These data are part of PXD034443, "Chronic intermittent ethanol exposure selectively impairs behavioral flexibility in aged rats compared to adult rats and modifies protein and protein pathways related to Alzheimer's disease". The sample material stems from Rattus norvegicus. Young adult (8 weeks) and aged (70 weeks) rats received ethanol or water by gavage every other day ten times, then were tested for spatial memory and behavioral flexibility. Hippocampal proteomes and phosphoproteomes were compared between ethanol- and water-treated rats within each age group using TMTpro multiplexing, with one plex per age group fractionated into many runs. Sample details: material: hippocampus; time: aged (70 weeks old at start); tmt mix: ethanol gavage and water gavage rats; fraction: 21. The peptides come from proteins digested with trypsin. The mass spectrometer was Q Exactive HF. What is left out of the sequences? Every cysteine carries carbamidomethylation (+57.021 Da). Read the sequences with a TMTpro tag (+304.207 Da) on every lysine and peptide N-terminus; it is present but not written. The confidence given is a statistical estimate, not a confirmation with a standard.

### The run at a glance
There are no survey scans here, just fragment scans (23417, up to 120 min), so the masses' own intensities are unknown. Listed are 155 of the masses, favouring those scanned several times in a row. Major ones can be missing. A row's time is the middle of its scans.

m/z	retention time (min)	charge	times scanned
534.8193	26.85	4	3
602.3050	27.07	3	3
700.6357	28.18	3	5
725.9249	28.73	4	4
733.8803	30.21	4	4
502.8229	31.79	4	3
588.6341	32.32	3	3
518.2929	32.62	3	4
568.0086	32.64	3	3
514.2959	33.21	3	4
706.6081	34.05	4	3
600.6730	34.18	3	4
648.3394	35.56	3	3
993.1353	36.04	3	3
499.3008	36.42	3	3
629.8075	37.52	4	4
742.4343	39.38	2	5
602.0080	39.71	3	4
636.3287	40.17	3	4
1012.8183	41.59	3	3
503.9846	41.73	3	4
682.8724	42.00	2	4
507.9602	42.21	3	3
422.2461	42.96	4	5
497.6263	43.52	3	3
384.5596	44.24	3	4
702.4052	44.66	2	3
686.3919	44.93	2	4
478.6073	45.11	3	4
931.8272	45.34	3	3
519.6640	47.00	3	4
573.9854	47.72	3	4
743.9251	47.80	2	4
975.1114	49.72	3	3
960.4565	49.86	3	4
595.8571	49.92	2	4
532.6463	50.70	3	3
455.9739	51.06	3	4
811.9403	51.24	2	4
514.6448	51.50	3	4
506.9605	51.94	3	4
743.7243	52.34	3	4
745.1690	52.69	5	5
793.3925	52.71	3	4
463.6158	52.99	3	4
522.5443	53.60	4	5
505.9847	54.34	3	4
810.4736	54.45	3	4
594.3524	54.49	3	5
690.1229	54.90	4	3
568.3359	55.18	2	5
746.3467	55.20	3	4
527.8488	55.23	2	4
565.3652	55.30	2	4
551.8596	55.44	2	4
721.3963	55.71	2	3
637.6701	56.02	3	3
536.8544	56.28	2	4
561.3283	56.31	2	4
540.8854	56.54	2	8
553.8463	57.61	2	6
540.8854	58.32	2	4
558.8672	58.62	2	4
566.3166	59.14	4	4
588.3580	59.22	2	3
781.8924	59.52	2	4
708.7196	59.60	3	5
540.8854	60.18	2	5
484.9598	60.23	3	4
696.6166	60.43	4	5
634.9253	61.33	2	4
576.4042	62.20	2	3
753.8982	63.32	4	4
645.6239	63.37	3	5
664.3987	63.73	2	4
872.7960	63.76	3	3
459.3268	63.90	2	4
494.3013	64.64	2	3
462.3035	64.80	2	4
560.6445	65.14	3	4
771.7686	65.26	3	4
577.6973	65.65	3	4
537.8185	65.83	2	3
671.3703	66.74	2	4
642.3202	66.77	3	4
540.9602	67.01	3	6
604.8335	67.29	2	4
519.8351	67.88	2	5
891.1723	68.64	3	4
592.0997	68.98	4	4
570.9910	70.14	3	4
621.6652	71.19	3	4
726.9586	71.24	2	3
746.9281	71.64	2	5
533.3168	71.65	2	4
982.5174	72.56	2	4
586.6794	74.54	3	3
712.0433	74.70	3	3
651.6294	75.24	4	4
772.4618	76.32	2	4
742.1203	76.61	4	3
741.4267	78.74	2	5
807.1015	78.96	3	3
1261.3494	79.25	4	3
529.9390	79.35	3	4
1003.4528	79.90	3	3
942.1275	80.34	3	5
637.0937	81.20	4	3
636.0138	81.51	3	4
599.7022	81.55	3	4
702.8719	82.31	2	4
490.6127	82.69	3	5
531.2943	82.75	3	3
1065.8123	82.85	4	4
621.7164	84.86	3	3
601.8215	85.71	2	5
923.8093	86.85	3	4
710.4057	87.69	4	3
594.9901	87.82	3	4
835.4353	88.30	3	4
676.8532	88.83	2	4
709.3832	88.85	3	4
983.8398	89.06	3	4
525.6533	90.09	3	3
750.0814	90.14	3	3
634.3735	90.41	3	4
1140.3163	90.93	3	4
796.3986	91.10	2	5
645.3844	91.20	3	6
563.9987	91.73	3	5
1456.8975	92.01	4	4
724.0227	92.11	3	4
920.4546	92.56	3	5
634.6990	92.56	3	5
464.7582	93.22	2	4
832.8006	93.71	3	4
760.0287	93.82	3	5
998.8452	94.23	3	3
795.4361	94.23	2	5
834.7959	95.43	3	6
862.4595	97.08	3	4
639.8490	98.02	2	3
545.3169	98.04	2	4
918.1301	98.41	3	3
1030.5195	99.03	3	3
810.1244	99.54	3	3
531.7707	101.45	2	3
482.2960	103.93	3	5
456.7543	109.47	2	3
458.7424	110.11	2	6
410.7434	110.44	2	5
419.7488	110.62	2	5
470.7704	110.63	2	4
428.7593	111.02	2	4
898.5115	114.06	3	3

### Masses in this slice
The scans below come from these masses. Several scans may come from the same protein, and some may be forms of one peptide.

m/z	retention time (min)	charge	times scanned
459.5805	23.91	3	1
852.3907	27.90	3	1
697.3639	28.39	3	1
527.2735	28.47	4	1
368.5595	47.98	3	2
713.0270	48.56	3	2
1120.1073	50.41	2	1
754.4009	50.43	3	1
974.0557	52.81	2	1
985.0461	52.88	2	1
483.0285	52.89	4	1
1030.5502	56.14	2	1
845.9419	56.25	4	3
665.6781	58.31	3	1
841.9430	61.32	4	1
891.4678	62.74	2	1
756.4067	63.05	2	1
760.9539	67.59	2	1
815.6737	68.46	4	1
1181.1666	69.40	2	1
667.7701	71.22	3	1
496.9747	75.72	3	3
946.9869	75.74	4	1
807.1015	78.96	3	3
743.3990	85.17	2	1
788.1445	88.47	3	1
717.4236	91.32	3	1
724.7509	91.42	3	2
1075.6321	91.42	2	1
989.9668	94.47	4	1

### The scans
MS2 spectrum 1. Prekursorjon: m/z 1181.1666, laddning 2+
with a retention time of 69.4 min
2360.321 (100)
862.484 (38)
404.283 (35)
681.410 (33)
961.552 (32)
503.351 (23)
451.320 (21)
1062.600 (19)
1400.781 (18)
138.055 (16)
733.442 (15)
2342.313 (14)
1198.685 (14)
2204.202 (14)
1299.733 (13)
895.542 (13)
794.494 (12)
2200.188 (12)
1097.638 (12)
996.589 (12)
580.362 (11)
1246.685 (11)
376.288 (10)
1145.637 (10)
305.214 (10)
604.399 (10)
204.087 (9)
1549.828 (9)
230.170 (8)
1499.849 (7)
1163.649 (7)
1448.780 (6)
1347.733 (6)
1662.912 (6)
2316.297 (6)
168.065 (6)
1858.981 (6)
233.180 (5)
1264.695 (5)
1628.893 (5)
Candidates, best first:
* VVTEEVTTTTTTITEK (99%)
Source protein: Ankyrin 2 (Ank2, F1M5N3)
Peaks accounted for:
862.48	b5
404.28	b1
681.41	y3
961.55	b6
503.35	b2
451.32	y1
1062.60	b7
1400.78	y10
733.44	b4
1198.69	y8
1299.73	y9
895.54	y5
794.49	y4
1097.64	y7
996.59	y6
580.36	y2
1246.69	b9-H2O
376.29	a1
1145.64	b8-H2O
305.21	cleaved tag
604.40	b3
1549.83	b12-H2O
1499.85	y11
1163.65	b8
1448.78	b11-H2O
1347.73	b10-H2O
1662.91	b13-H2O
1858.98	y14
1264.70	b9
1628.89	y12

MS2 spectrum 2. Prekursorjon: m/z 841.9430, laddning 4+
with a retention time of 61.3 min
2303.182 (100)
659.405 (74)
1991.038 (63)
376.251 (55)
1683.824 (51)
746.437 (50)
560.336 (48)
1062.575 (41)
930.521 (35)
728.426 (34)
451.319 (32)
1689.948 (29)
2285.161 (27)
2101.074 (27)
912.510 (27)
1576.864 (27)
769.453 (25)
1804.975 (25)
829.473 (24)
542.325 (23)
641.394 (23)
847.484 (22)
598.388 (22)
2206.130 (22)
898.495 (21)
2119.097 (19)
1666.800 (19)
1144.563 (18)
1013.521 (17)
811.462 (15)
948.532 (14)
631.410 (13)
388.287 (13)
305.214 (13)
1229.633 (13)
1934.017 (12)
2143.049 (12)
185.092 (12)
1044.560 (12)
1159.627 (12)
Candidates, best first:
* APSVSTTNPSQGEDLKMDEGNFK (99%)
Source protein: Neural cell adhesion molecule 1 (Ncam1, A0A8I6ACD2)
Peaks accounted for:
2303.18	y15
659.41	b4
1991.04	y12
376.25	b1
746.44	b5
560.34	b3
1062.58	b8
930.52	b7-H2O
728.43	b5-H2O
451.32	y1
1689.95	y9
2285.16	y15-H2O
2101.07	y13-H2O
1576.86	y8
769.45	y4
1804.98	y10
829.47	b6-H2O
542.33	b3-H2O
641.39	b4-H2O
847.48	b6
598.39	y2
2206.13	y14
898.50	y5
2119.10	y13
1144.56	y7
1013.52	y6
948.53	b7
631.41	a4
305.21	cleaved tag
1229.63	b10-NH3
1934.02	y11
185.09	int. PS
1044.56	b8-H2O
1159.63	b9

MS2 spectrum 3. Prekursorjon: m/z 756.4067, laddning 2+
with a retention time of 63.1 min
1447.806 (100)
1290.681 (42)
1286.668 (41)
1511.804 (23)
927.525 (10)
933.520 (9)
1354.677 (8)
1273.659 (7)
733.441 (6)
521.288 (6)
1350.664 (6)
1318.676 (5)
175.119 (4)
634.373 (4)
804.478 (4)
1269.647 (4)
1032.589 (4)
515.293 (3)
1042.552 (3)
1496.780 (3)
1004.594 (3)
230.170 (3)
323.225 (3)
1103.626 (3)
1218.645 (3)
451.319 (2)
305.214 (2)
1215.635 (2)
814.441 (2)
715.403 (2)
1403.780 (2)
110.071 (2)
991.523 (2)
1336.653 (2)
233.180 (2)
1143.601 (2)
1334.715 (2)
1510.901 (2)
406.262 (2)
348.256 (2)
Candidates, best first:
* TDLVAEVASM(+15.99)R (90%)
Source protein: Ankyrin 2 (Ank2, F1M5N3)
Peaks accounted for:
1511.80	prec
927.53	y9-CH4SO
933.52	b6
733.44	b4
521.29	b2
175.12	y1
634.37	b3
804.48	b5
1032.59	b7
515.29	y5-CH4SO
1042.55	y10-CH4SO
1004.59	a7
1103.63	b8
305.21	cleaved tag
814.44	y8-CH4SO
991.52	y9
406.26	b1

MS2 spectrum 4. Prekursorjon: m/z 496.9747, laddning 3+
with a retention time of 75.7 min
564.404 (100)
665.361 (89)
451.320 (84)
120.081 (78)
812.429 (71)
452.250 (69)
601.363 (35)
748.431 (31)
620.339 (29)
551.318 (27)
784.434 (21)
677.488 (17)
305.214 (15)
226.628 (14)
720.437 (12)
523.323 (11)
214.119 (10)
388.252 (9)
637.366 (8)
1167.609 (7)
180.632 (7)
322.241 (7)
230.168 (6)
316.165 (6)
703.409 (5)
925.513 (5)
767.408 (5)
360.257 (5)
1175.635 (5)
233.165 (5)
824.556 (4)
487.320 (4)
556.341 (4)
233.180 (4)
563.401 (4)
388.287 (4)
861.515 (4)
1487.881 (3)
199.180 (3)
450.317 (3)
Candidates, best first:
* M(+15.99)VNFLLK (99%)
Source protein: Ankyrin 2 (Ank2, F1M5N3)
Peaks accounted for:
564.40	y2
665.36	b3
451.32	y1
120.08	immonium F
812.43	b4
452.25	b1
601.36	b3-CH4SO
748.43	b4-CH4SO
551.32	b2
784.43	a4
677.49	y3
305.21	cleaved tag
523.32	a2
214.12	int. VN
637.37	a3
925.51	b5
824.56	y4
487.32	b2-CH4SO
861.52	b5-CH4SO

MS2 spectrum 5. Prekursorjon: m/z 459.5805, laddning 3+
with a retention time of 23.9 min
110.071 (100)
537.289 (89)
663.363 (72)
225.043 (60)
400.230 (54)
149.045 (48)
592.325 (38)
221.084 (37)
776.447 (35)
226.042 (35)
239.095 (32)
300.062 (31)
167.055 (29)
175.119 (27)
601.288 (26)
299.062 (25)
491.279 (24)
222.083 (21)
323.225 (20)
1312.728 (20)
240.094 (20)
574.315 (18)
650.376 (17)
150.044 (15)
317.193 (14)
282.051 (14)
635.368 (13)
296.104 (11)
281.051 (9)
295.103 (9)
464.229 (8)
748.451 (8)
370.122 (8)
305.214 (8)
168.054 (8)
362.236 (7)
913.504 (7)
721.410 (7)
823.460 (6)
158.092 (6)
Candidates, best first:
* GETALHM(+15.99)AAR (99%)
Source protein: Ankyrin 2 (Ank2, F1M5N3)
Peaks accounted for:
110.07	immonium H
537.29	y5-CH4SO
663.36	b4
400.23	y4-CH4SO
592.33	b3
776.45	b5
175.12	y1
601.29	y5
491.28	b2
574.32	b3-H2O
650.38	y6-CH4SO
317.19	y3
635.37	a4
464.23	y4
748.45	a5
305.21	cleaved tag
362.24	b1
913.50	b6
721.41	y7-CH4SO
158.09	y1-NH3

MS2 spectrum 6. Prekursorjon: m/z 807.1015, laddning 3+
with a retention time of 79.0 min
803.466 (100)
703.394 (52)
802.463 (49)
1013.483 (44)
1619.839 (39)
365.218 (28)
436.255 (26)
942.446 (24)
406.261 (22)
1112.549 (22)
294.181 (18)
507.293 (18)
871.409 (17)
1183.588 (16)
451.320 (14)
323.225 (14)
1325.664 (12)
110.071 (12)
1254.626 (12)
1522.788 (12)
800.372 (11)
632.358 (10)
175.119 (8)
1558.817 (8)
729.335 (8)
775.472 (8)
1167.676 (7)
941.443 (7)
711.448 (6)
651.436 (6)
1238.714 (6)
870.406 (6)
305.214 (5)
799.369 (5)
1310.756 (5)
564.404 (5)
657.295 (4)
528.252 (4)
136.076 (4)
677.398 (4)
Candidates, best first:
* TPEAVPPVAAAVAAAAAEESHR (90%)
Source protein: Ankyrin 2 (Ank2, F1M5N3)
Peaks accounted for:
703.39	b4
802.46	b5
365.22	int. AVPP
436.26	int. PPVAA
406.26	b1
294.18	int. VPP
507.29	int. PPVAAA
110.07	immonium H
632.36	b3
175.12	y1
941.44	y9
870.41	y8
305.21	cleaved tag
799.37	y7
657.30	y5
528.25	y4

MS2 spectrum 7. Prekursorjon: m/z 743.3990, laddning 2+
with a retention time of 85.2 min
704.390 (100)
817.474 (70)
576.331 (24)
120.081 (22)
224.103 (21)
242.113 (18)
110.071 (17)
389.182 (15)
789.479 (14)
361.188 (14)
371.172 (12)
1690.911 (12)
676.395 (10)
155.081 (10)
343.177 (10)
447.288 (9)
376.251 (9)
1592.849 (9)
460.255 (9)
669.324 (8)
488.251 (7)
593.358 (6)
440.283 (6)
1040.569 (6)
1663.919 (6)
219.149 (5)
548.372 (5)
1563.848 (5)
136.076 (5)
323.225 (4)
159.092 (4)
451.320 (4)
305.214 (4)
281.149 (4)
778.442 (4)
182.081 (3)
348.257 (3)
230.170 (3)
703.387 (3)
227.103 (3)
Candidates, best first:
* AAEQIPGSFVY (99%)
Source protein: Voltage-dependent calcium channel subunit alpha-2/delta-3 (Cacna2d3, Q8CFG5)
Peaks accounted for:
704.39	b4
817.47	b5
576.33	b3
120.08	immonium F
224.10	int. PGS-H2O
242.11	int. PGS
389.18	int. PGSF
789.48	a5
676.40	a4
155.08	int. PG
447.29	b2
376.25	b1
669.32	y6
488.25	int. PGSFV
1040.57	b8-H2O
136.08	immonium Y
305.21	cleaved tag
281.15	y2
182.08	y1
348.26	a1

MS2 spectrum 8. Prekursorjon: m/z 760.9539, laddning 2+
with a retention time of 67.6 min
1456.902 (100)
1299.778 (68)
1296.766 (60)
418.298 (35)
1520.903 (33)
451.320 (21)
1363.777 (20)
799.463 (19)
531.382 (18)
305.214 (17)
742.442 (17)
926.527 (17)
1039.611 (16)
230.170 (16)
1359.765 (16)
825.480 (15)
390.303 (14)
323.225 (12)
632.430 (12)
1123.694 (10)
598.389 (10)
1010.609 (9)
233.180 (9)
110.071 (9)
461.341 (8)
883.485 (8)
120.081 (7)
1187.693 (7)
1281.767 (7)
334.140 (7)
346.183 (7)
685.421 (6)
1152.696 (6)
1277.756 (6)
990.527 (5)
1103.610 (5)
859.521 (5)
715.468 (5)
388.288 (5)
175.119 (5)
Candidates, best first:
* LLTM(+15.99)GSFK (99%)
Source protein: Voltage-dependent calcium channel subunit alpha-2/delta-3 (Cacna2d3, Q8CFG5)
Peaks accounted for:
418.30	b1
1520.90	prec
451.32	y1
531.38	b2
305.21	cleaved tag
742.44	y4
926.53	y6-CH4SO
1039.61	y7-CH4SO
825.48	y5-CH4SO
390.30	a1
632.43	b3
598.39	y2
120.08	immonium F
685.42	y3
990.53	y6
1103.61	y7
859.52	b6-CH4SO
715.47	b4-CH4SO

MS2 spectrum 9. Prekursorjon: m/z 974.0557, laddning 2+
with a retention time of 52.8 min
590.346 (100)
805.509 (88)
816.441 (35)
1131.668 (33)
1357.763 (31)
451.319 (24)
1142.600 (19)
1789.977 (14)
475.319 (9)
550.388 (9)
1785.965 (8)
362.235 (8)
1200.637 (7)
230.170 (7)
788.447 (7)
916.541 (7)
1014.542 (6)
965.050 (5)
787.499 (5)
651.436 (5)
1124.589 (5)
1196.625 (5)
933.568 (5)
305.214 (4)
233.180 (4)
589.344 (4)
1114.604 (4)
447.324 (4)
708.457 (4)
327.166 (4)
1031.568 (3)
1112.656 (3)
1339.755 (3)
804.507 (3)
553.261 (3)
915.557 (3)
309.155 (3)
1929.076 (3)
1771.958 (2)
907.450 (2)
Candidates, best first:
* GLDPEPTQPGTVK (99%)
Source protein: Neural cell adhesion molecule 1 (Ncam1, A0A8I6ACD2)
Peaks accounted for:
590.35	b3
805.51	y5
816.44	b5
1131.67	y8
1357.76	y10
451.32	y1
1142.60	b8
475.32	b2
550.39	y2
362.24	b1
788.45	a5
916.54	y6-NH3
1014.54	b7
965.05	prec-H2O^2+
787.50	y5-H2O
651.44	y3
1124.59	b8-H2O
933.57	y6
305.21	cleaved tag
1114.60	a8
447.32	a2
708.46	y4
327.17	int. PTQ
1339.76	y10-H2O
553.26	int. PEPTQ
915.56	y6-H2O
309.16	int. PTQ-H2O

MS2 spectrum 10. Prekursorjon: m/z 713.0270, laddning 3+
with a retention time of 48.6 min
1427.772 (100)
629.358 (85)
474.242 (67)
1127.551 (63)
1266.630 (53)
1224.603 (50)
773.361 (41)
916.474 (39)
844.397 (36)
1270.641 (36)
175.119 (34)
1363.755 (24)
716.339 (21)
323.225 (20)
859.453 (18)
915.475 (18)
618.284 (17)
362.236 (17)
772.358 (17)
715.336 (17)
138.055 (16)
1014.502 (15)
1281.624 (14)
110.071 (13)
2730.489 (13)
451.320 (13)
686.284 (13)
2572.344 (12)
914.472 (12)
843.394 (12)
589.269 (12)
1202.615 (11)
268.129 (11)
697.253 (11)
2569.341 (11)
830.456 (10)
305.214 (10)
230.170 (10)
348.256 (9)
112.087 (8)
Candidates, best first:
* GPP(+15.99)GPMGPP(+15.99)GLAGPP(+15.99)GESGR (35%)
Source protein: Collagen alpha-1(I) chain (Col1a1, P02454), if the peptide is right
Peaks accounted for:
629.36	b4
175.12	y1
618.28	y6
362.24	b1
772.36	y8
715.34	y7
914.47	b7
843.39	y9
268.13	int. PP(+15.99)G
305.21	cleaved tag
112.09	immonium R-NH3

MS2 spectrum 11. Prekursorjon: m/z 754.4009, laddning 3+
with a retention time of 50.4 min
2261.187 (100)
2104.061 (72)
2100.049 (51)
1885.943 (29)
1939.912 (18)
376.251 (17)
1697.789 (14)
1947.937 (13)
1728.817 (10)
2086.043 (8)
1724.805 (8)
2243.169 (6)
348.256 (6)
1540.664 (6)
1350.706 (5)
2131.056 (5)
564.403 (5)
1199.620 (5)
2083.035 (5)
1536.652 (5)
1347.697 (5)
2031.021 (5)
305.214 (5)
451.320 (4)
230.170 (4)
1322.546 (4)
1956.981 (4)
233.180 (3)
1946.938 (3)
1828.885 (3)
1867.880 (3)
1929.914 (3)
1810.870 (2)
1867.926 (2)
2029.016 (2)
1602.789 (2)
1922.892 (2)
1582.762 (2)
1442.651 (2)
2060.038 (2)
Candidates, best first:
* APSVSTTNPSQGEDLK, carrying a sodium ion in place of a proton (+21.982 Da) at an undetermined site (40%)
Source protein: Neural cell adhesion molecule 1 (Ncam1, A0A8I6ACD2), if the peptide is right
Peaks accounted for:
2261.19	prec
1885.94	y15
376.25	b1
1697.79	b14
348.26	a1
564.40	y2
1199.62	y8
305.21	cleaved tag
451.32	y1
1810.87	b15
1867.93	y15-H2O
1602.79	y12
1582.76	b13

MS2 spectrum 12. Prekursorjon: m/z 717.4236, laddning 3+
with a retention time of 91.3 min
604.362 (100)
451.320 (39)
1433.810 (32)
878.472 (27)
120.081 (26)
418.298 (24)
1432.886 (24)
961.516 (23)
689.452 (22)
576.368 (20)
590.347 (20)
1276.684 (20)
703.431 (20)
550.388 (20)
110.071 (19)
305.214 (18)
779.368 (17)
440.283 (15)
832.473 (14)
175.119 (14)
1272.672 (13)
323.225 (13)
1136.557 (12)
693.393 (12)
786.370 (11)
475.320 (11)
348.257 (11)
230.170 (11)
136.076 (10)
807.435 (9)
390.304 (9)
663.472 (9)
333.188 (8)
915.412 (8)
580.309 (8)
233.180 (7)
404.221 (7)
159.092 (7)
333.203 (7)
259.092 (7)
Candidates, best first:
* DVAIEEIDGLQLVK (99%)
Source protein: Voltage-dependent calcium channel subunit alpha-2/delta-3 (Cacna2d3, Q8CFG5)
Peaks accounted for:
451.32	y1
961.52	b6
590.35	b3
703.43	b4
550.39	y2
305.21	cleaved tag
832.47	b5
663.47	y3

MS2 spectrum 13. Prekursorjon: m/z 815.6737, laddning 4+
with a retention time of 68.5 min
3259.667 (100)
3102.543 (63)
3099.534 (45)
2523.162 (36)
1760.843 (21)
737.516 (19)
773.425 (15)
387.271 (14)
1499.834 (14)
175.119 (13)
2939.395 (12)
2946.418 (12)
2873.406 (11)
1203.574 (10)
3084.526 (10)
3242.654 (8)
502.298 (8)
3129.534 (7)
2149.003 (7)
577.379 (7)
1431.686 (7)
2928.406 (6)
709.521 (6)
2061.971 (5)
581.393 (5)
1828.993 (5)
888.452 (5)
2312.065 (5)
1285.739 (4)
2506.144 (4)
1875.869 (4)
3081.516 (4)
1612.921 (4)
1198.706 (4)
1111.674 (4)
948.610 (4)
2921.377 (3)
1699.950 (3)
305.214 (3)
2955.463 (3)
Candidates, best first:
* KPNYSSVDLSEVEWEDRDDVLR (99%)
Source protein: Voltage-dependent calcium channel subunit alpha-2/delta-3 (Cacna2d3, Q8CFG5)
Peaks accounted for:
3259.67	prec
2523.16	y21
1760.84	y14
737.52	b1
773.43	y6
387.27	y3
1499.83	b8
175.12	y1
2873.41	b19
1203.57	y9
502.30	y4
2149.00	y18
1431.69	y11
709.52	a1
2061.97	y17
1828.99	b11
888.45	y7
2312.07	y19
1285.74	b6
2506.14	y21-NH3
1875.87	y15
1612.92	b9
1198.71	b5
1111.67	b4
948.61	b3
1699.95	b10
305.21	cleaved tag
2955.46	b20-NH3

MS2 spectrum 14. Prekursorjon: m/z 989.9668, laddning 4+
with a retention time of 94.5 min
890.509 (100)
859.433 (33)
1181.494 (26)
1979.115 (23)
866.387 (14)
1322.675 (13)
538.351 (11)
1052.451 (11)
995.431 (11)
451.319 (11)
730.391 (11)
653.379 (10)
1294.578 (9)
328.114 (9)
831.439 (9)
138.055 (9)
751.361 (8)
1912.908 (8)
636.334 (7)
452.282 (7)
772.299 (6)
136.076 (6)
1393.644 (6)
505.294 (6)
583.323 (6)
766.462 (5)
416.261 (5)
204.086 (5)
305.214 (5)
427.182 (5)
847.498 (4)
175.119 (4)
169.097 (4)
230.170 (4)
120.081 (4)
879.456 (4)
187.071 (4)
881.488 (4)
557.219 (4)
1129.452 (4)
Candidates, best first:
* EAMDDEGELVPDDVSEEIEDLPASDADLDSK (99%)
Source protein: Ankyrin 2 (Ank2, F1M5N3)
Peaks accounted for:
1181.49	b8
866.39	b5
1322.68	y10
538.35	y2
1052.45	b7
995.43	b6
451.32	y1
653.38	y3
1294.58	b9
328.11	int. PDD
751.36	b4
636.33	b3
1393.64	b10
505.29	b2
766.46	y4
305.21	cleaved tag
427.18	int. VPDD
881.49	y5
557.22	int. PASDAD

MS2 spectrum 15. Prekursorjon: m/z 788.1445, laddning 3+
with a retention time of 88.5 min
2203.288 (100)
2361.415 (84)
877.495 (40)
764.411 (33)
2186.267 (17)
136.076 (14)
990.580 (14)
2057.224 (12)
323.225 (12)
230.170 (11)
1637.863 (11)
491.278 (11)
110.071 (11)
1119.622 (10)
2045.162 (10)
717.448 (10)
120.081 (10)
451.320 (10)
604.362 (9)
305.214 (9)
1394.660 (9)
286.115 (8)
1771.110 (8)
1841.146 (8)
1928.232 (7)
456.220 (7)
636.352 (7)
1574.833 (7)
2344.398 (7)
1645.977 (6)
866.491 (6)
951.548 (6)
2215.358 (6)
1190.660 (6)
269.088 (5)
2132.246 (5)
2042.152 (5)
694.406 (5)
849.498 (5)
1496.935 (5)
Candidates, best first:
* ADLIAYLKKATNE (90%)
Source protein: Cytochrome c, somatic (Cycs, P62898)
Peaks accounted for:
136.08	immonium Y
491.28	b2
717.45	b4
604.36	b3
305.21	cleaved tag
1645.98	y9
866.49	y5
951.55	b6
2215.36	b12
1496.94	b8

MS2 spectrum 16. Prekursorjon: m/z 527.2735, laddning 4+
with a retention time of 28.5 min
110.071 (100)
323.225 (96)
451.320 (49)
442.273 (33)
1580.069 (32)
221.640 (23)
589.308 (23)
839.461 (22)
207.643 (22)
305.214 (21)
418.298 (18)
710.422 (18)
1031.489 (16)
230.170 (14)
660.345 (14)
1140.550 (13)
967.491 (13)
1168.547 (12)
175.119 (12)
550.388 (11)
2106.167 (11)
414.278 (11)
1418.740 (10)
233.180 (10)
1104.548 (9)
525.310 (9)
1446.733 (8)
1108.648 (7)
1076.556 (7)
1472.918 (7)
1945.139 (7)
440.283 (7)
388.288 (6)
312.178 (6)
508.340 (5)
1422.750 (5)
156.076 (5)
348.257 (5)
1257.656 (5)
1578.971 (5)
Candidates, best first:
* HM(+15.99)AAQGDHVECVK (99%)
Source protein: Ankyrin 2 (Ank2, F1M5N3)
Peaks accounted for:
110.07	immonium H
451.32	y1
442.27	b1
221.64	b1^2+
589.31	b2
839.46	y4
305.21	cleaved tag
710.42	y3
1031.49	b7
660.35	b3
1140.55	a8
967.49	b7-CH4SO
1168.55	b8
550.39	y2
414.28	a1
1104.55	b8-CH4SO
525.31	b2-CH4SO
1446.73	y10

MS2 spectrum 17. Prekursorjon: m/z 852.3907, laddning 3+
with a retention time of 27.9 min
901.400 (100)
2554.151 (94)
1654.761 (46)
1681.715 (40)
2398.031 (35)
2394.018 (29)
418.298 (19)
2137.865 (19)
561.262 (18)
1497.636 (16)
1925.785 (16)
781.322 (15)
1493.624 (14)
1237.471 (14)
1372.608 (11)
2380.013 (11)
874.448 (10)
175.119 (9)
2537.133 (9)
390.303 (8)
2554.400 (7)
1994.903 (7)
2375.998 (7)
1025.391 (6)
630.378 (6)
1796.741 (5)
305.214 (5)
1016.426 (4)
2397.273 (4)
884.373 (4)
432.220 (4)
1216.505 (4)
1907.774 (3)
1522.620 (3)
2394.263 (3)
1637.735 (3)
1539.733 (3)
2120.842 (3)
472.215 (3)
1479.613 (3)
Candidates, best first:
* IPDEN(+0.98)GHDRAEDPQDEQER (99%)
Source protein: Ankyrin 2 (Ank2, F1M5N3)
Peaks accounted for:
901.40	y7
1654.76	b12
1681.72	y14
418.30	b1
2137.87	y18
561.26	y4
1925.79	y16
1372.61	y11
874.45	b5
175.12	y1
390.30	a1
1994.90	b15
630.38	b3
1796.74	y15
305.21	cleaved tag
1016.43	y8
884.37	y7-NH3
432.22	y3
1216.51	y10
1907.77	y16-H2O
1637.74	b12-NH3
1539.73	b11
2120.84	y18-NH3
472.22	int. DRAE

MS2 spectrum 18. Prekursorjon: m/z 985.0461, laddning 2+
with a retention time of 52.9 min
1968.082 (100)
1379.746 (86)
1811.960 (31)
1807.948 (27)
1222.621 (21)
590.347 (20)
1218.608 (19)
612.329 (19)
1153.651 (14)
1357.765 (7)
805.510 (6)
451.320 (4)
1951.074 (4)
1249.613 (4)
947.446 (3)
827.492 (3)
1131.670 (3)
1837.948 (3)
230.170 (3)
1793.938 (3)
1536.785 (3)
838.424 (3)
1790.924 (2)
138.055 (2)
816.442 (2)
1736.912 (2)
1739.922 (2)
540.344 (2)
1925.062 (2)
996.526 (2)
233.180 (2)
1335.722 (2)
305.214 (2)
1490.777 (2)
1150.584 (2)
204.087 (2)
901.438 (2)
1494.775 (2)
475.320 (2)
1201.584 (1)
Candidates, best first:
* GLDPEPTQPGTVK with a sodium ion in place of a proton (+21.982 Da); the site is not settled (40%)
Source protein: Neural cell adhesion molecule 1 (Ncam1, A0A8I6ACD2), if the peptide is right
Peaks accounted for:
1379.75	y10
590.35	b3
805.51	y5
451.32	y1
1131.67	y8
838.42	b5
305.21	cleaved tag
1494.78	y11
475.32	b2

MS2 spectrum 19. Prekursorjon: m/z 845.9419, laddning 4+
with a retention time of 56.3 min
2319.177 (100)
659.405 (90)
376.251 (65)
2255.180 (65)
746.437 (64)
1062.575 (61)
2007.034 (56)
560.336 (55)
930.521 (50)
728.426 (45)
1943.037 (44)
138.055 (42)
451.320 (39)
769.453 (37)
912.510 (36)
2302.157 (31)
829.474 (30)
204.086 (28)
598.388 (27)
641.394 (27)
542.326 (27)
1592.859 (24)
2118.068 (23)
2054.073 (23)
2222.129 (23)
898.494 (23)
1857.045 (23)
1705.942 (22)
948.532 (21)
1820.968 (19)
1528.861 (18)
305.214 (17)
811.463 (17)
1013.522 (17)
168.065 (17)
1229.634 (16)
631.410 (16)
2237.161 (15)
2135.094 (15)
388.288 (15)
Compared with scan 2, this peptide measures about 16.00 Da heavier. The peaks in common include scan 2's b5, b7, b8, y1, y2, y4, y5 and y6. Moved by the same mass: that scan's y8 to 1592.86, y9 to 1705.94, y10 to 1820.97, y12 to 2007.03, y13 to 2135.09.
Candidates, best first:
* APSVSTTNPSQGEDLKM(+15.99)DEGNFK (99%)
Source protein: Neural cell adhesion molecule 1 (Ncam1, A0A8I6ACD2)
Peaks accounted for:
2319.18	y15
659.41	b4
376.25	b1
2255.18	y15-CH4SO
746.44	b5
1062.58	b8
2007.03	y12
560.34	b3
930.52	b7-H2O
728.43	b5-H2O
1943.04	y12-CH4SO
451.32	y1
769.45	y4
2302.16	y15-NH3
829.47	b6-H2O
598.39	y2
641.39	b4-H2O
542.33	b3-H2O
1592.86	y8
2118.07	y13-NH3
2222.13	y14
898.49	y5
1705.94	y9
948.53	b7
1820.97	y10
1528.86	y8-CH4SO
305.21	cleaved tag
1013.52	y6
1229.63	b10-NH3
631.41	a4
2135.09	y13

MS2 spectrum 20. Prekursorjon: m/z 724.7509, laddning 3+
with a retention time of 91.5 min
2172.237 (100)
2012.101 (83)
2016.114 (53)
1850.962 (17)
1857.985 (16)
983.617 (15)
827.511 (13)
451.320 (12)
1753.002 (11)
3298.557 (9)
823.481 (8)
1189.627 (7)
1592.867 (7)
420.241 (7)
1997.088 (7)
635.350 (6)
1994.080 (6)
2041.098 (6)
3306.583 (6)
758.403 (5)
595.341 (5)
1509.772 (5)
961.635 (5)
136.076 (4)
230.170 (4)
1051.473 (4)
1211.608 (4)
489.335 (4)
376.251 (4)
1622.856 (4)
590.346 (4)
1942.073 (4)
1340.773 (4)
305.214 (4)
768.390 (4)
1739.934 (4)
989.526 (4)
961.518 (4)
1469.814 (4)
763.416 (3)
Candidates, best first:
* DVAIEEIDGLQLVK and a sodium ion in place of a proton (+21.982 Da), position not fixed by the fragments (40%)
Source protein: Voltage-dependent calcium channel subunit alpha-2/delta-3 (Cacna2d3, Q8CFG5), if the peptide is right
Peaks accounted for:
2172.24	prec
451.32	y1
1753.00	y13
420.24	b1
1509.77	b11
961.64	y6
1211.61	b8
1622.86	b12
590.35	b3
1340.77	y9
305.21	cleaved tag
961.52	b6
1469.81	y10

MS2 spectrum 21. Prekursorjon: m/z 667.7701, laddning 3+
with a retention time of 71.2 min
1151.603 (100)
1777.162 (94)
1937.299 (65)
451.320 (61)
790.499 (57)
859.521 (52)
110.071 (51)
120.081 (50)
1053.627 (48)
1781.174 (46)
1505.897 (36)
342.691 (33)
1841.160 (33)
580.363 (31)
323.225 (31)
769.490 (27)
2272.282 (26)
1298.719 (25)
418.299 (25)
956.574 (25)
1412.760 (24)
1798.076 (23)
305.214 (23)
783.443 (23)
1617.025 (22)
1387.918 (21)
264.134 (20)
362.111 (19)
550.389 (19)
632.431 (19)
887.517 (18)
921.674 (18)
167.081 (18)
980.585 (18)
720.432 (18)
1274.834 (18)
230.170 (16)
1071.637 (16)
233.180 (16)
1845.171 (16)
Candidates, best first:
* IKVM(+15.99)ELLVK (90%)
Source protein: Ankyrin 2 (Ank2, F1M5N3)
Peaks accounted for:
451.32	y1
418.30	b1
305.21	cleaved tag
1387.92	b7-CH4SO
550.39	y2
921.67	a3
1274.83	b6-CH4SO

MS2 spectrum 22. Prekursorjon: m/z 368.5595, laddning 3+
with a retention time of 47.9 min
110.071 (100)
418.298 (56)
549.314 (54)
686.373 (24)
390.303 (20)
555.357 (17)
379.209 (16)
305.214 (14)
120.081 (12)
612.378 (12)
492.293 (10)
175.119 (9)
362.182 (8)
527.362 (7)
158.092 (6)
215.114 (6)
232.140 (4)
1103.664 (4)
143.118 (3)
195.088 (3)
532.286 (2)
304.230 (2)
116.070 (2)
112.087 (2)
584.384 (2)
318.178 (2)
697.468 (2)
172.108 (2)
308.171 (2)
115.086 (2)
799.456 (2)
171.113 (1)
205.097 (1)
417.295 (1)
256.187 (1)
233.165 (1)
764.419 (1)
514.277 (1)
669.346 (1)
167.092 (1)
Candidates, best first:
* LHGLFGR (99%)
Source protein: Cytochrome c, somatic (Cycs, P62898)
Peaks accounted for:
110.07	immonium H
418.30	b1
549.31	y5
686.37	y6
390.30	a1
555.36	b2
379.21	y3
305.21	cleaved tag
120.08	immonium F
612.38	b3
492.29	y4
175.12	y1
362.18	y3-NH3
527.36	a2
158.09	y1-NH3
215.11	y2-NH3
232.14	y2
1103.66	prec
143.12	int. GL-CO
195.09	int. HG
532.29	y5-NH3
112.09	immonium R-NH3
584.38	a3
318.18	int. GLF
308.17	int. HGL
171.11	int. GL
205.10	int. FG
669.35	y6-NH3
167.09	int. HG-CO

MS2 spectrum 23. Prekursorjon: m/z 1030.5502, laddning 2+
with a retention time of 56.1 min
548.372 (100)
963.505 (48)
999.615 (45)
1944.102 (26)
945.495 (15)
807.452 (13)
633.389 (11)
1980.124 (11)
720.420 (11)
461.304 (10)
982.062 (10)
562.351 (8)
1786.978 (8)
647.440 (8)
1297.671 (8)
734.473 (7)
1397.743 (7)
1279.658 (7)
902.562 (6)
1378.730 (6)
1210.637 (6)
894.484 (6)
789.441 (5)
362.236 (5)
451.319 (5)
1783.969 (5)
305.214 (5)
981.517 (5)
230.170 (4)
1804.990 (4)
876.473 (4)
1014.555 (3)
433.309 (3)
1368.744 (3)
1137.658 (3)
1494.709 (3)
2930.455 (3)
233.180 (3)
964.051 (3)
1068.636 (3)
Candidates, best first:
* GVTASSSS(+79.97)PPASVPK (99%)
Source protein: Neural cell adhesion molecule 1 (Ncam1, A0A8I6ACD2)
Peaks accounted for:
548.37	y2
963.51	b8-H3PO4
999.62	y7
807.45	b6
633.39	b4
720.42	b5
461.30	b2
562.35	b3
647.44	y3
734.47	y4
902.56	y6
894.48	b7
789.44	b6-H2O
362.24	b1
451.32	y1
305.21	cleaved tag
876.47	b7-H2O
433.31	a2
1494.71	b13-H2O
1068.64	y8-H3PO4

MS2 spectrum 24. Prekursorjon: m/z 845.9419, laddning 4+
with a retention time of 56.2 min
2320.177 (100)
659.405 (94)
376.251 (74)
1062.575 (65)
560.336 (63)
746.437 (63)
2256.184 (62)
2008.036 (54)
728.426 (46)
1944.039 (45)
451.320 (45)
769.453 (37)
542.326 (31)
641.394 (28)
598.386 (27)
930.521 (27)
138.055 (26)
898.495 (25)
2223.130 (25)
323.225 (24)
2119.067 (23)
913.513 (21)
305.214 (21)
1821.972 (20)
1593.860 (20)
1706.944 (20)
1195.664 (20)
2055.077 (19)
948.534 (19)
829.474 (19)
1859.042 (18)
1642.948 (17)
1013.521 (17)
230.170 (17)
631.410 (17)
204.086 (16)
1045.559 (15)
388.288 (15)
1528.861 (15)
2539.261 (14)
The same precursor as scan 19 and at about the same time. Recurring here: scan 19's b5, b7, b8, y1, y2, y4, y5 and y6.
Candidates, best first:
* APSVSTTNPSQGEDLKM(+15.99)DEGNFK (99%)
Source protein: Neural cell adhesion molecule 1 (Ncam1, A0A8I6ACD2)
Peaks accounted for:
659.41	b4
376.25	b1
1062.58	b8
560.34	b3
746.44	b5
728.43	b5-H2O
451.32	y1
769.45	y4
542.33	b3-H2O
641.39	b4-H2O
598.39	y2
930.52	b7-H2O
898.50	y5
305.21	cleaved tag
948.53	b7
829.47	b6-H2O
1013.52	y6
631.41	a4
1528.86	y8-CH4SO

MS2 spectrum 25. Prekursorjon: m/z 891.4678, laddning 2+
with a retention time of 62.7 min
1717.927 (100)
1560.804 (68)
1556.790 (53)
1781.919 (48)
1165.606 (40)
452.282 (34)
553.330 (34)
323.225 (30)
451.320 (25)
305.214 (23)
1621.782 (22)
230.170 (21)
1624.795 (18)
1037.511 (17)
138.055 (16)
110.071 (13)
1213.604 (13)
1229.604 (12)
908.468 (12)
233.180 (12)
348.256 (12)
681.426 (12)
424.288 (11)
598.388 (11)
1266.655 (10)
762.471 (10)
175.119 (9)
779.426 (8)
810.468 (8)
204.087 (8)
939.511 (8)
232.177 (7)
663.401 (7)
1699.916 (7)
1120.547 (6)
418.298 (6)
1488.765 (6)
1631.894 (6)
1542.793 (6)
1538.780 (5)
Candidates, best first:
* FTPEEEM(+15.99)FK (99%)
Source protein: Ankyrin 2 (Ank2, F1M5N3)
Peaks accounted for:
1781.92	prec
1165.61	y7-CH4SO
452.28	b1
553.33	b2
451.32	y1
305.21	cleaved tag
1037.51	b6
1229.60	y7
908.47	b5
681.43	y3-CH4SO
424.29	a1
598.39	y2
1266.66	y8-CH4SO
779.43	b4
810.47	y4-CH4SO
939.51	y5-CH4SO
1120.55	b7-CH4SO

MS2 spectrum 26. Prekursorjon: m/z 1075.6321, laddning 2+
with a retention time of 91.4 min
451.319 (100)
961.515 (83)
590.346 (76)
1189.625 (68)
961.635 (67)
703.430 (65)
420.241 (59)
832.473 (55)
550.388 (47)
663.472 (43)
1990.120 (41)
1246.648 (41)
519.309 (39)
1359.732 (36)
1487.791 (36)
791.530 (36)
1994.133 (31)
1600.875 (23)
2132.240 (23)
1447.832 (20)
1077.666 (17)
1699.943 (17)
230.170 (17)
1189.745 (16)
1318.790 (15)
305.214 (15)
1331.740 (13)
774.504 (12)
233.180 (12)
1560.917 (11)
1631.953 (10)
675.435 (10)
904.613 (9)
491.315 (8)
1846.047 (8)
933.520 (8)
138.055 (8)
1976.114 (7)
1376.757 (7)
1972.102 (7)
The same neutral mass as scan 12, in a different charge state and at about the same time. The peaks in common include scan 12's b3, b4, b5, b6, y1, y2 and y3.
Candidates, best first:
* DVAIEEIDGLQLVK (99%)
Source protein: Voltage-dependent calcium channel subunit alpha-2/delta-3 (Cacna2d3, Q8CFG5)
Peaks accounted for:
451.32	y1
961.52	b6
590.35	b3
1189.63	b8
961.64	y6
703.43	b4
420.24	b1
832.47	b5
550.39	y2
663.47	y3
1246.65	b9
519.31	b2
1359.73	b10
1487.79	b11
791.53	y4
1600.88	b12
1447.83	y10
1699.94	b13
1189.75	y8
1318.79	y9
305.21	cleaved tag
1331.74	a10
774.50	y4-NH3
1560.92	y11
1631.95	y12
675.44	a4
904.61	y5
491.32	a2
933.52	a6

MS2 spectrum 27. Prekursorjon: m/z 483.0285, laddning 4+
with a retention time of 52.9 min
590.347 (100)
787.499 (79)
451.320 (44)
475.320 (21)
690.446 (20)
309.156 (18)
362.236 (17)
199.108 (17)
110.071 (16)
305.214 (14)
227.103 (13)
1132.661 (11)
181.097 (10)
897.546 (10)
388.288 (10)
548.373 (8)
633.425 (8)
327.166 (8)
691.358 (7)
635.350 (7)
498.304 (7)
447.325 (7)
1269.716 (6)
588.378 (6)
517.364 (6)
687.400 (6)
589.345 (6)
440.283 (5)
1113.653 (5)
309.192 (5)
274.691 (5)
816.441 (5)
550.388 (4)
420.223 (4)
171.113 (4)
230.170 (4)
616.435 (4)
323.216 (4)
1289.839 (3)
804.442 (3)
Compared with scan 9, the neutral mass is about 18.01 Da lighter. Recurring here: that scan's b1, b2, b3, b5, y1 and y2. Moved by the same mass: that scan's y3 to 633.43, y4 to 690.45, y5 to 787.50, y8 to 1113.65.
Candidates, best first:
* GLDPEPTQPGT(-18.01)VK (90%)
Source protein: Neural cell adhesion molecule 1 (Ncam1, A0A8I6ACD2)
Peaks accounted for:
590.35	b3
787.50	y5
451.32	y1
475.32	b2
690.45	y4
309.16	int. PTQ-H2O
362.24	b1
199.11	int. PT
305.21	cleaved tag
227.10	int. PE
181.10	int. PT-H2O
897.55	y6-H2O
633.43	y3
327.17	int. PTQ
447.33	a2
687.40	b4
1113.65	y8
816.44	b5
550.39	y2
171.11	int. PT-CO

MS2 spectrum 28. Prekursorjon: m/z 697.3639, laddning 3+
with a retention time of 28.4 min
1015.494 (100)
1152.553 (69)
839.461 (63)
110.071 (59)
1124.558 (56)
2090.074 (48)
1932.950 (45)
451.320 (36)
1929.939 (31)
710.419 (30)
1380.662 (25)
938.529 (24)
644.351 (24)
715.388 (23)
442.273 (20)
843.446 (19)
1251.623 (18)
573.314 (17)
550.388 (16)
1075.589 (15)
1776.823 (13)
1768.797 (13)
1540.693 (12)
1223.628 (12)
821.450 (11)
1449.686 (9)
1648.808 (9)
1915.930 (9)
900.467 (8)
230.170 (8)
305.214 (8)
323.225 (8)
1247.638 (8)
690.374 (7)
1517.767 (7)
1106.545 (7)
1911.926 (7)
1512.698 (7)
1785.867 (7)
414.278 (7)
Against scan 16, this peptide measures about 16.00 Da lighter. Recurring here: scan 16's b1, y1, y2, y3 and y4. Shifted by that mass: scan 16's b2 to 573.31, b3 to 644.35, b7 to 1015.49, b8 to 1152.55.
Candidates, best first:
* HMAAQGDHVECVK (99%)
Source protein: Ankyrin 2 (Ank2, F1M5N3)
Peaks accounted for:
1015.49	b7
1152.55	b8
839.46	y4
110.07	immonium H
1124.56	a8
2090.07	prec
451.32	y1
710.42	y3
1380.66	b10
938.53	y5
644.35	b3
715.39	b4
442.27	b1
843.45	b5
1251.62	b9
573.31	b2
550.39	y2
1075.59	y6
1540.69	b11
1223.63	a9
821.45	y4-H2O
1648.81	y12
900.47	b6
305.21	cleaved tag
1247.64	y8
1517.77	y11
1512.70	a11
414.28	a1

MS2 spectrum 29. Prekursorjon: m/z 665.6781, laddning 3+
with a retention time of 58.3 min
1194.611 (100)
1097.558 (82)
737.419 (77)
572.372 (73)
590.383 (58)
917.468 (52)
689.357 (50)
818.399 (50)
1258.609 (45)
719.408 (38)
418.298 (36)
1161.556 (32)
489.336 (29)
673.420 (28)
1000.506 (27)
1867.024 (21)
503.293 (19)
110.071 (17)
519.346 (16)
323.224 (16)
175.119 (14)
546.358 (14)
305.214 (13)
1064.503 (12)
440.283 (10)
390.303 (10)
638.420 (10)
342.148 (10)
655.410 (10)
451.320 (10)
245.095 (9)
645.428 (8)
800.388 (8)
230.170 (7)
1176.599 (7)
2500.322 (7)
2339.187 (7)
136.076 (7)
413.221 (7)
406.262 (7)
Candidates, best first:
* LATM(+15.99)PPM(+15.99)VEGEGLASR (99%)
Source protein: Ankyrin 2 (Ank2, F1M5N3)
Peaks accounted for:
1194.61	y12-CH4SO
1097.56	y11-CH4SO
737.42	b4
572.37	b3-H2O
590.38	b3
917.47	y9
689.36	y7
818.40	y8
1258.61	y12
719.41	b4-H2O
418.30	b1
1161.56	y11
489.34	b2
673.42	b4-CH4SO
1000.51	y10-CH4SO
503.29	y5
175.12	y1
305.21	cleaved tag
1064.50	y10
390.30	a1
342.15	int. M(+15.99)PP
245.10	int. M(+15.99)P
800.39	y8-H2O

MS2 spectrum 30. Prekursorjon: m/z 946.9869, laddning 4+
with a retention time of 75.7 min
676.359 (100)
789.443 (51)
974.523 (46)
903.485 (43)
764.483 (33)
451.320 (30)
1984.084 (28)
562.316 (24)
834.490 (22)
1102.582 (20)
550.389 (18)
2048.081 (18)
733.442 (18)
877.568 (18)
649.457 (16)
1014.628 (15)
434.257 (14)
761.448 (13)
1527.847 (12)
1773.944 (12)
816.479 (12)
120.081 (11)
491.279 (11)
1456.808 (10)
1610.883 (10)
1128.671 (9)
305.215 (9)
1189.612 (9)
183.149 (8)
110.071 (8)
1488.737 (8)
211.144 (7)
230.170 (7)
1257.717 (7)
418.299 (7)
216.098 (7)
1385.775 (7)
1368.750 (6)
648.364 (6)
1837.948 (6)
Candidates, best first:
* EGANINAQSQNGFTPLYM(+15.99)AAQENHIDVVK picked at isotope +1 (90%)
* EGANINAQSQNGFTP(+15.99)LYMAAQENHIDVVK picked at isotope +1 (5%)
Source protein: Ankyrin 2 (Ank2, F1M5N3)
Peaks accounted for, assuming the first:
676.36	b4
789.44	b5
974.52	b7
903.49	b6
764.48	y4
451.32	y1
1984.08	y15-CH4SO
562.32	b3
1102.58	b8
550.39	y2
2048.08	y15
877.57	y5
649.46	y3
1014.63	y6
434.26	b1
761.45	a5
1527.85	y11
1773.94	y13-CH4SO
120.08	immonium F
491.28	b2
1456.81	y10
1610.88	y12-CH4SO
1128.67	y7
305.22	cleaved tag
1189.61	b9
183.15	int. PL-CO
110.07	immonium H
1488.74	b12
211.14	int. PL
1257.72	y8
216.10	int. QS
1385.78	y9
1368.75	y9-NH3
648.36	a4
1837.95	y13

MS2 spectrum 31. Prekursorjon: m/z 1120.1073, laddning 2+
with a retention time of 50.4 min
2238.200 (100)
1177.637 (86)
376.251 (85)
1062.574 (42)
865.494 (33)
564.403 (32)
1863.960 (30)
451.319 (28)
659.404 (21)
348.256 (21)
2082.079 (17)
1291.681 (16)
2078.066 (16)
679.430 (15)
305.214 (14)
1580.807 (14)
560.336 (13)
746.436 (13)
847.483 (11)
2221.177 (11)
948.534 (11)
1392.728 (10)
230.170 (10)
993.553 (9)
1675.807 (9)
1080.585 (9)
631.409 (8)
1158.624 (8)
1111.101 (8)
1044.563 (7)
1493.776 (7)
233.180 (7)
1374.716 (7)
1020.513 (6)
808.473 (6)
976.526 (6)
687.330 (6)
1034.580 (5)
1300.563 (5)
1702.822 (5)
Against scan 2, this peptide measures about 1125.54 Da lighter. Recurring here: scan 2's b1, b3, b4, b5, b6, b7, b8 and y1. Moved by the same mass: scan 2's y9 to 564.40 (y2 here), y10 to 679.43 (y3 here), y11 to 808.47 (y4 here), y12 to 865.49 (y5 here), y13 to 993.55 (y6 here).
Candidates, best first:
* APSVSTTNPSQGEDLK (99%)
Source protein: Neural cell adhesion molecule 1 (Ncam1, A0A8I6ACD2)
Peaks accounted for:
1177.64	y8
376.25	b1
1062.57	b8
865.49	y5
564.40	y2
1863.96	y15
451.32	y1
659.40	b4
348.26	a1
1291.68	y9
679.43	y3
305.21	cleaved tag
1580.81	y12
560.34	b3
746.44	b5
847.48	b6
948.53	b7
1392.73	y10
993.55	y6
1675.81	b14
1080.59	y7
631.41	a4
1111.10	prec-H2O^2+
1044.56	b8-H2O
1493.78	y11
1374.72	b11
808.47	y4
976.53	y6-NH3
1034.58	a8

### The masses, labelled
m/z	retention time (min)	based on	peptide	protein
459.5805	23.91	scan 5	GETALHM(+15.99)AAR	Ank2
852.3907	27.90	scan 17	IPDEN(+0.98)GHDRAEDPQDEQER	Ank2
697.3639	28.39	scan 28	HMAAQGDHVECVK	Ank2
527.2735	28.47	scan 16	HM(+15.99)AAQGDHVECVK	Ank2
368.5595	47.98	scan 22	LHGLFGR	Cycs
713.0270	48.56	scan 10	GPP(+15.99)GPMGPP(+15.99)GLAGPP(+15.99)GESGR (only a guess)	Col1a1, if the peptide is right
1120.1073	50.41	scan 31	APSVSTTNPSQGEDLK	Ncam1
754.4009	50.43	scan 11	APSVSTTNPSQGEDLK with a sodium ion in place of a proton (+21.982 Da) (unlocalised) (only a guess)	Ncam1, if the peptide is right
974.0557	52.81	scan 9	GLDPEPTQPGTVK	Ncam1
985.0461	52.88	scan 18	GLDPEPTQPGTVK with a sodium ion in place of a proton (+21.982 Da) (unlocalised) (only a guess)	Ncam1, if the peptide is right
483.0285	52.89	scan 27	GLDPEPTQPGT(-18.01)VK	Ncam1
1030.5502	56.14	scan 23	GVTASSSS(+79.97)PPASVPK	Ncam1
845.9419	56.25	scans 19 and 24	APSVSTTNPSQGEDLKM(+15.99)DEGNFK	Ncam1
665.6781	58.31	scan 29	LATM(+15.99)PPM(+15.99)VEGEGLASR	Ank2
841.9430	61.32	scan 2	APSVSTTNPSQGEDLKMDEGNFK	Ncam1
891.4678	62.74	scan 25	FTPEEEM(+15.99)FK	Ank2
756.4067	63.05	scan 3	TDLVAEVASM(+15.99)R	Ank2
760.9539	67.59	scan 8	LLTM(+15.99)GSFK	Cacna2d3
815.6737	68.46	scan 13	KPNYSSVDLSEVEWEDRDDVLR	Cacna2d3
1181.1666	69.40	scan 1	VVTEEVTTTTTTITEK	Ank2
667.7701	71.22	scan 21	IKVM(+15.99)ELLVK	Ank2
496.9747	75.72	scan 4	M(+15.99)VNFLLK	Ank2
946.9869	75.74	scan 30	EGANINAQSQNGFTPLYM(+15.99)AAQENHIDVVK picked at isotope +1 (site uncertain)	Ank2
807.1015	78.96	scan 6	TPEAVPPVAAAVAAAAAEESHR	Ank2
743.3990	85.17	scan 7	AAEQIPGSFVY	Cacna2d3
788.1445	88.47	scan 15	ADLIAYLKKATNE	Cycs
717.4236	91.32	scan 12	DVAIEEIDGLQLVK	Cacna2d3
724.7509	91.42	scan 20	DVAIEEIDGLQLVK with a sodium ion in place of a proton (+21.982 Da) (unlocalised) (only a guess)	Cacna2d3, if the peptide is right
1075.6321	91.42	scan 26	DVAIEEIDGLQLVK	Cacna2d3
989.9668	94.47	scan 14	EAMDDEGELVPDDVSEEIEDLPASDADLDSK	Ank2

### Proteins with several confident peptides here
- Scans 1, 3, 4, 5, 6, 14, 16, 17, 21, 25, 28, 29 and 30: 12 peptides of Ankyrin 2 (Ank2, F1M5N3). These scans cover residues 115-143, 333-345, 407-415, 460-469, 739-745, 811-826, 1010-1025, 2050-2071, 2456-2466, 2542-2550, 3132-3162 and 3505-3523 of its 4017 residues.
- Scans 2, 9, 19, 23, 24, 27 and 31: 4 peptides of Neural cell adhesion molecule 1 (Ncam1, A0A8I6ACD2). These scans cover residues 880-894, 983-995 and 1011-1033 of its 1119 residues. Scans 11 and 18 may belong here too.
- Scans 7, 8, 12, 13 and 26: 4 peptides of Voltage-dependent calcium channel subunit alpha-2/delta-3 (Cacna2d3, Q8CFG5). These scans cover residues 76-89, 545-566, 767-777 and 883-890 of its 1085 residues. Scan 20 may belong here too.
- Scans 15 and 22: 2 peptides of Cytochrome c, somatic (Cycs, P62898). These scans cover residues 33-39 and 93-105 of its 105 residues.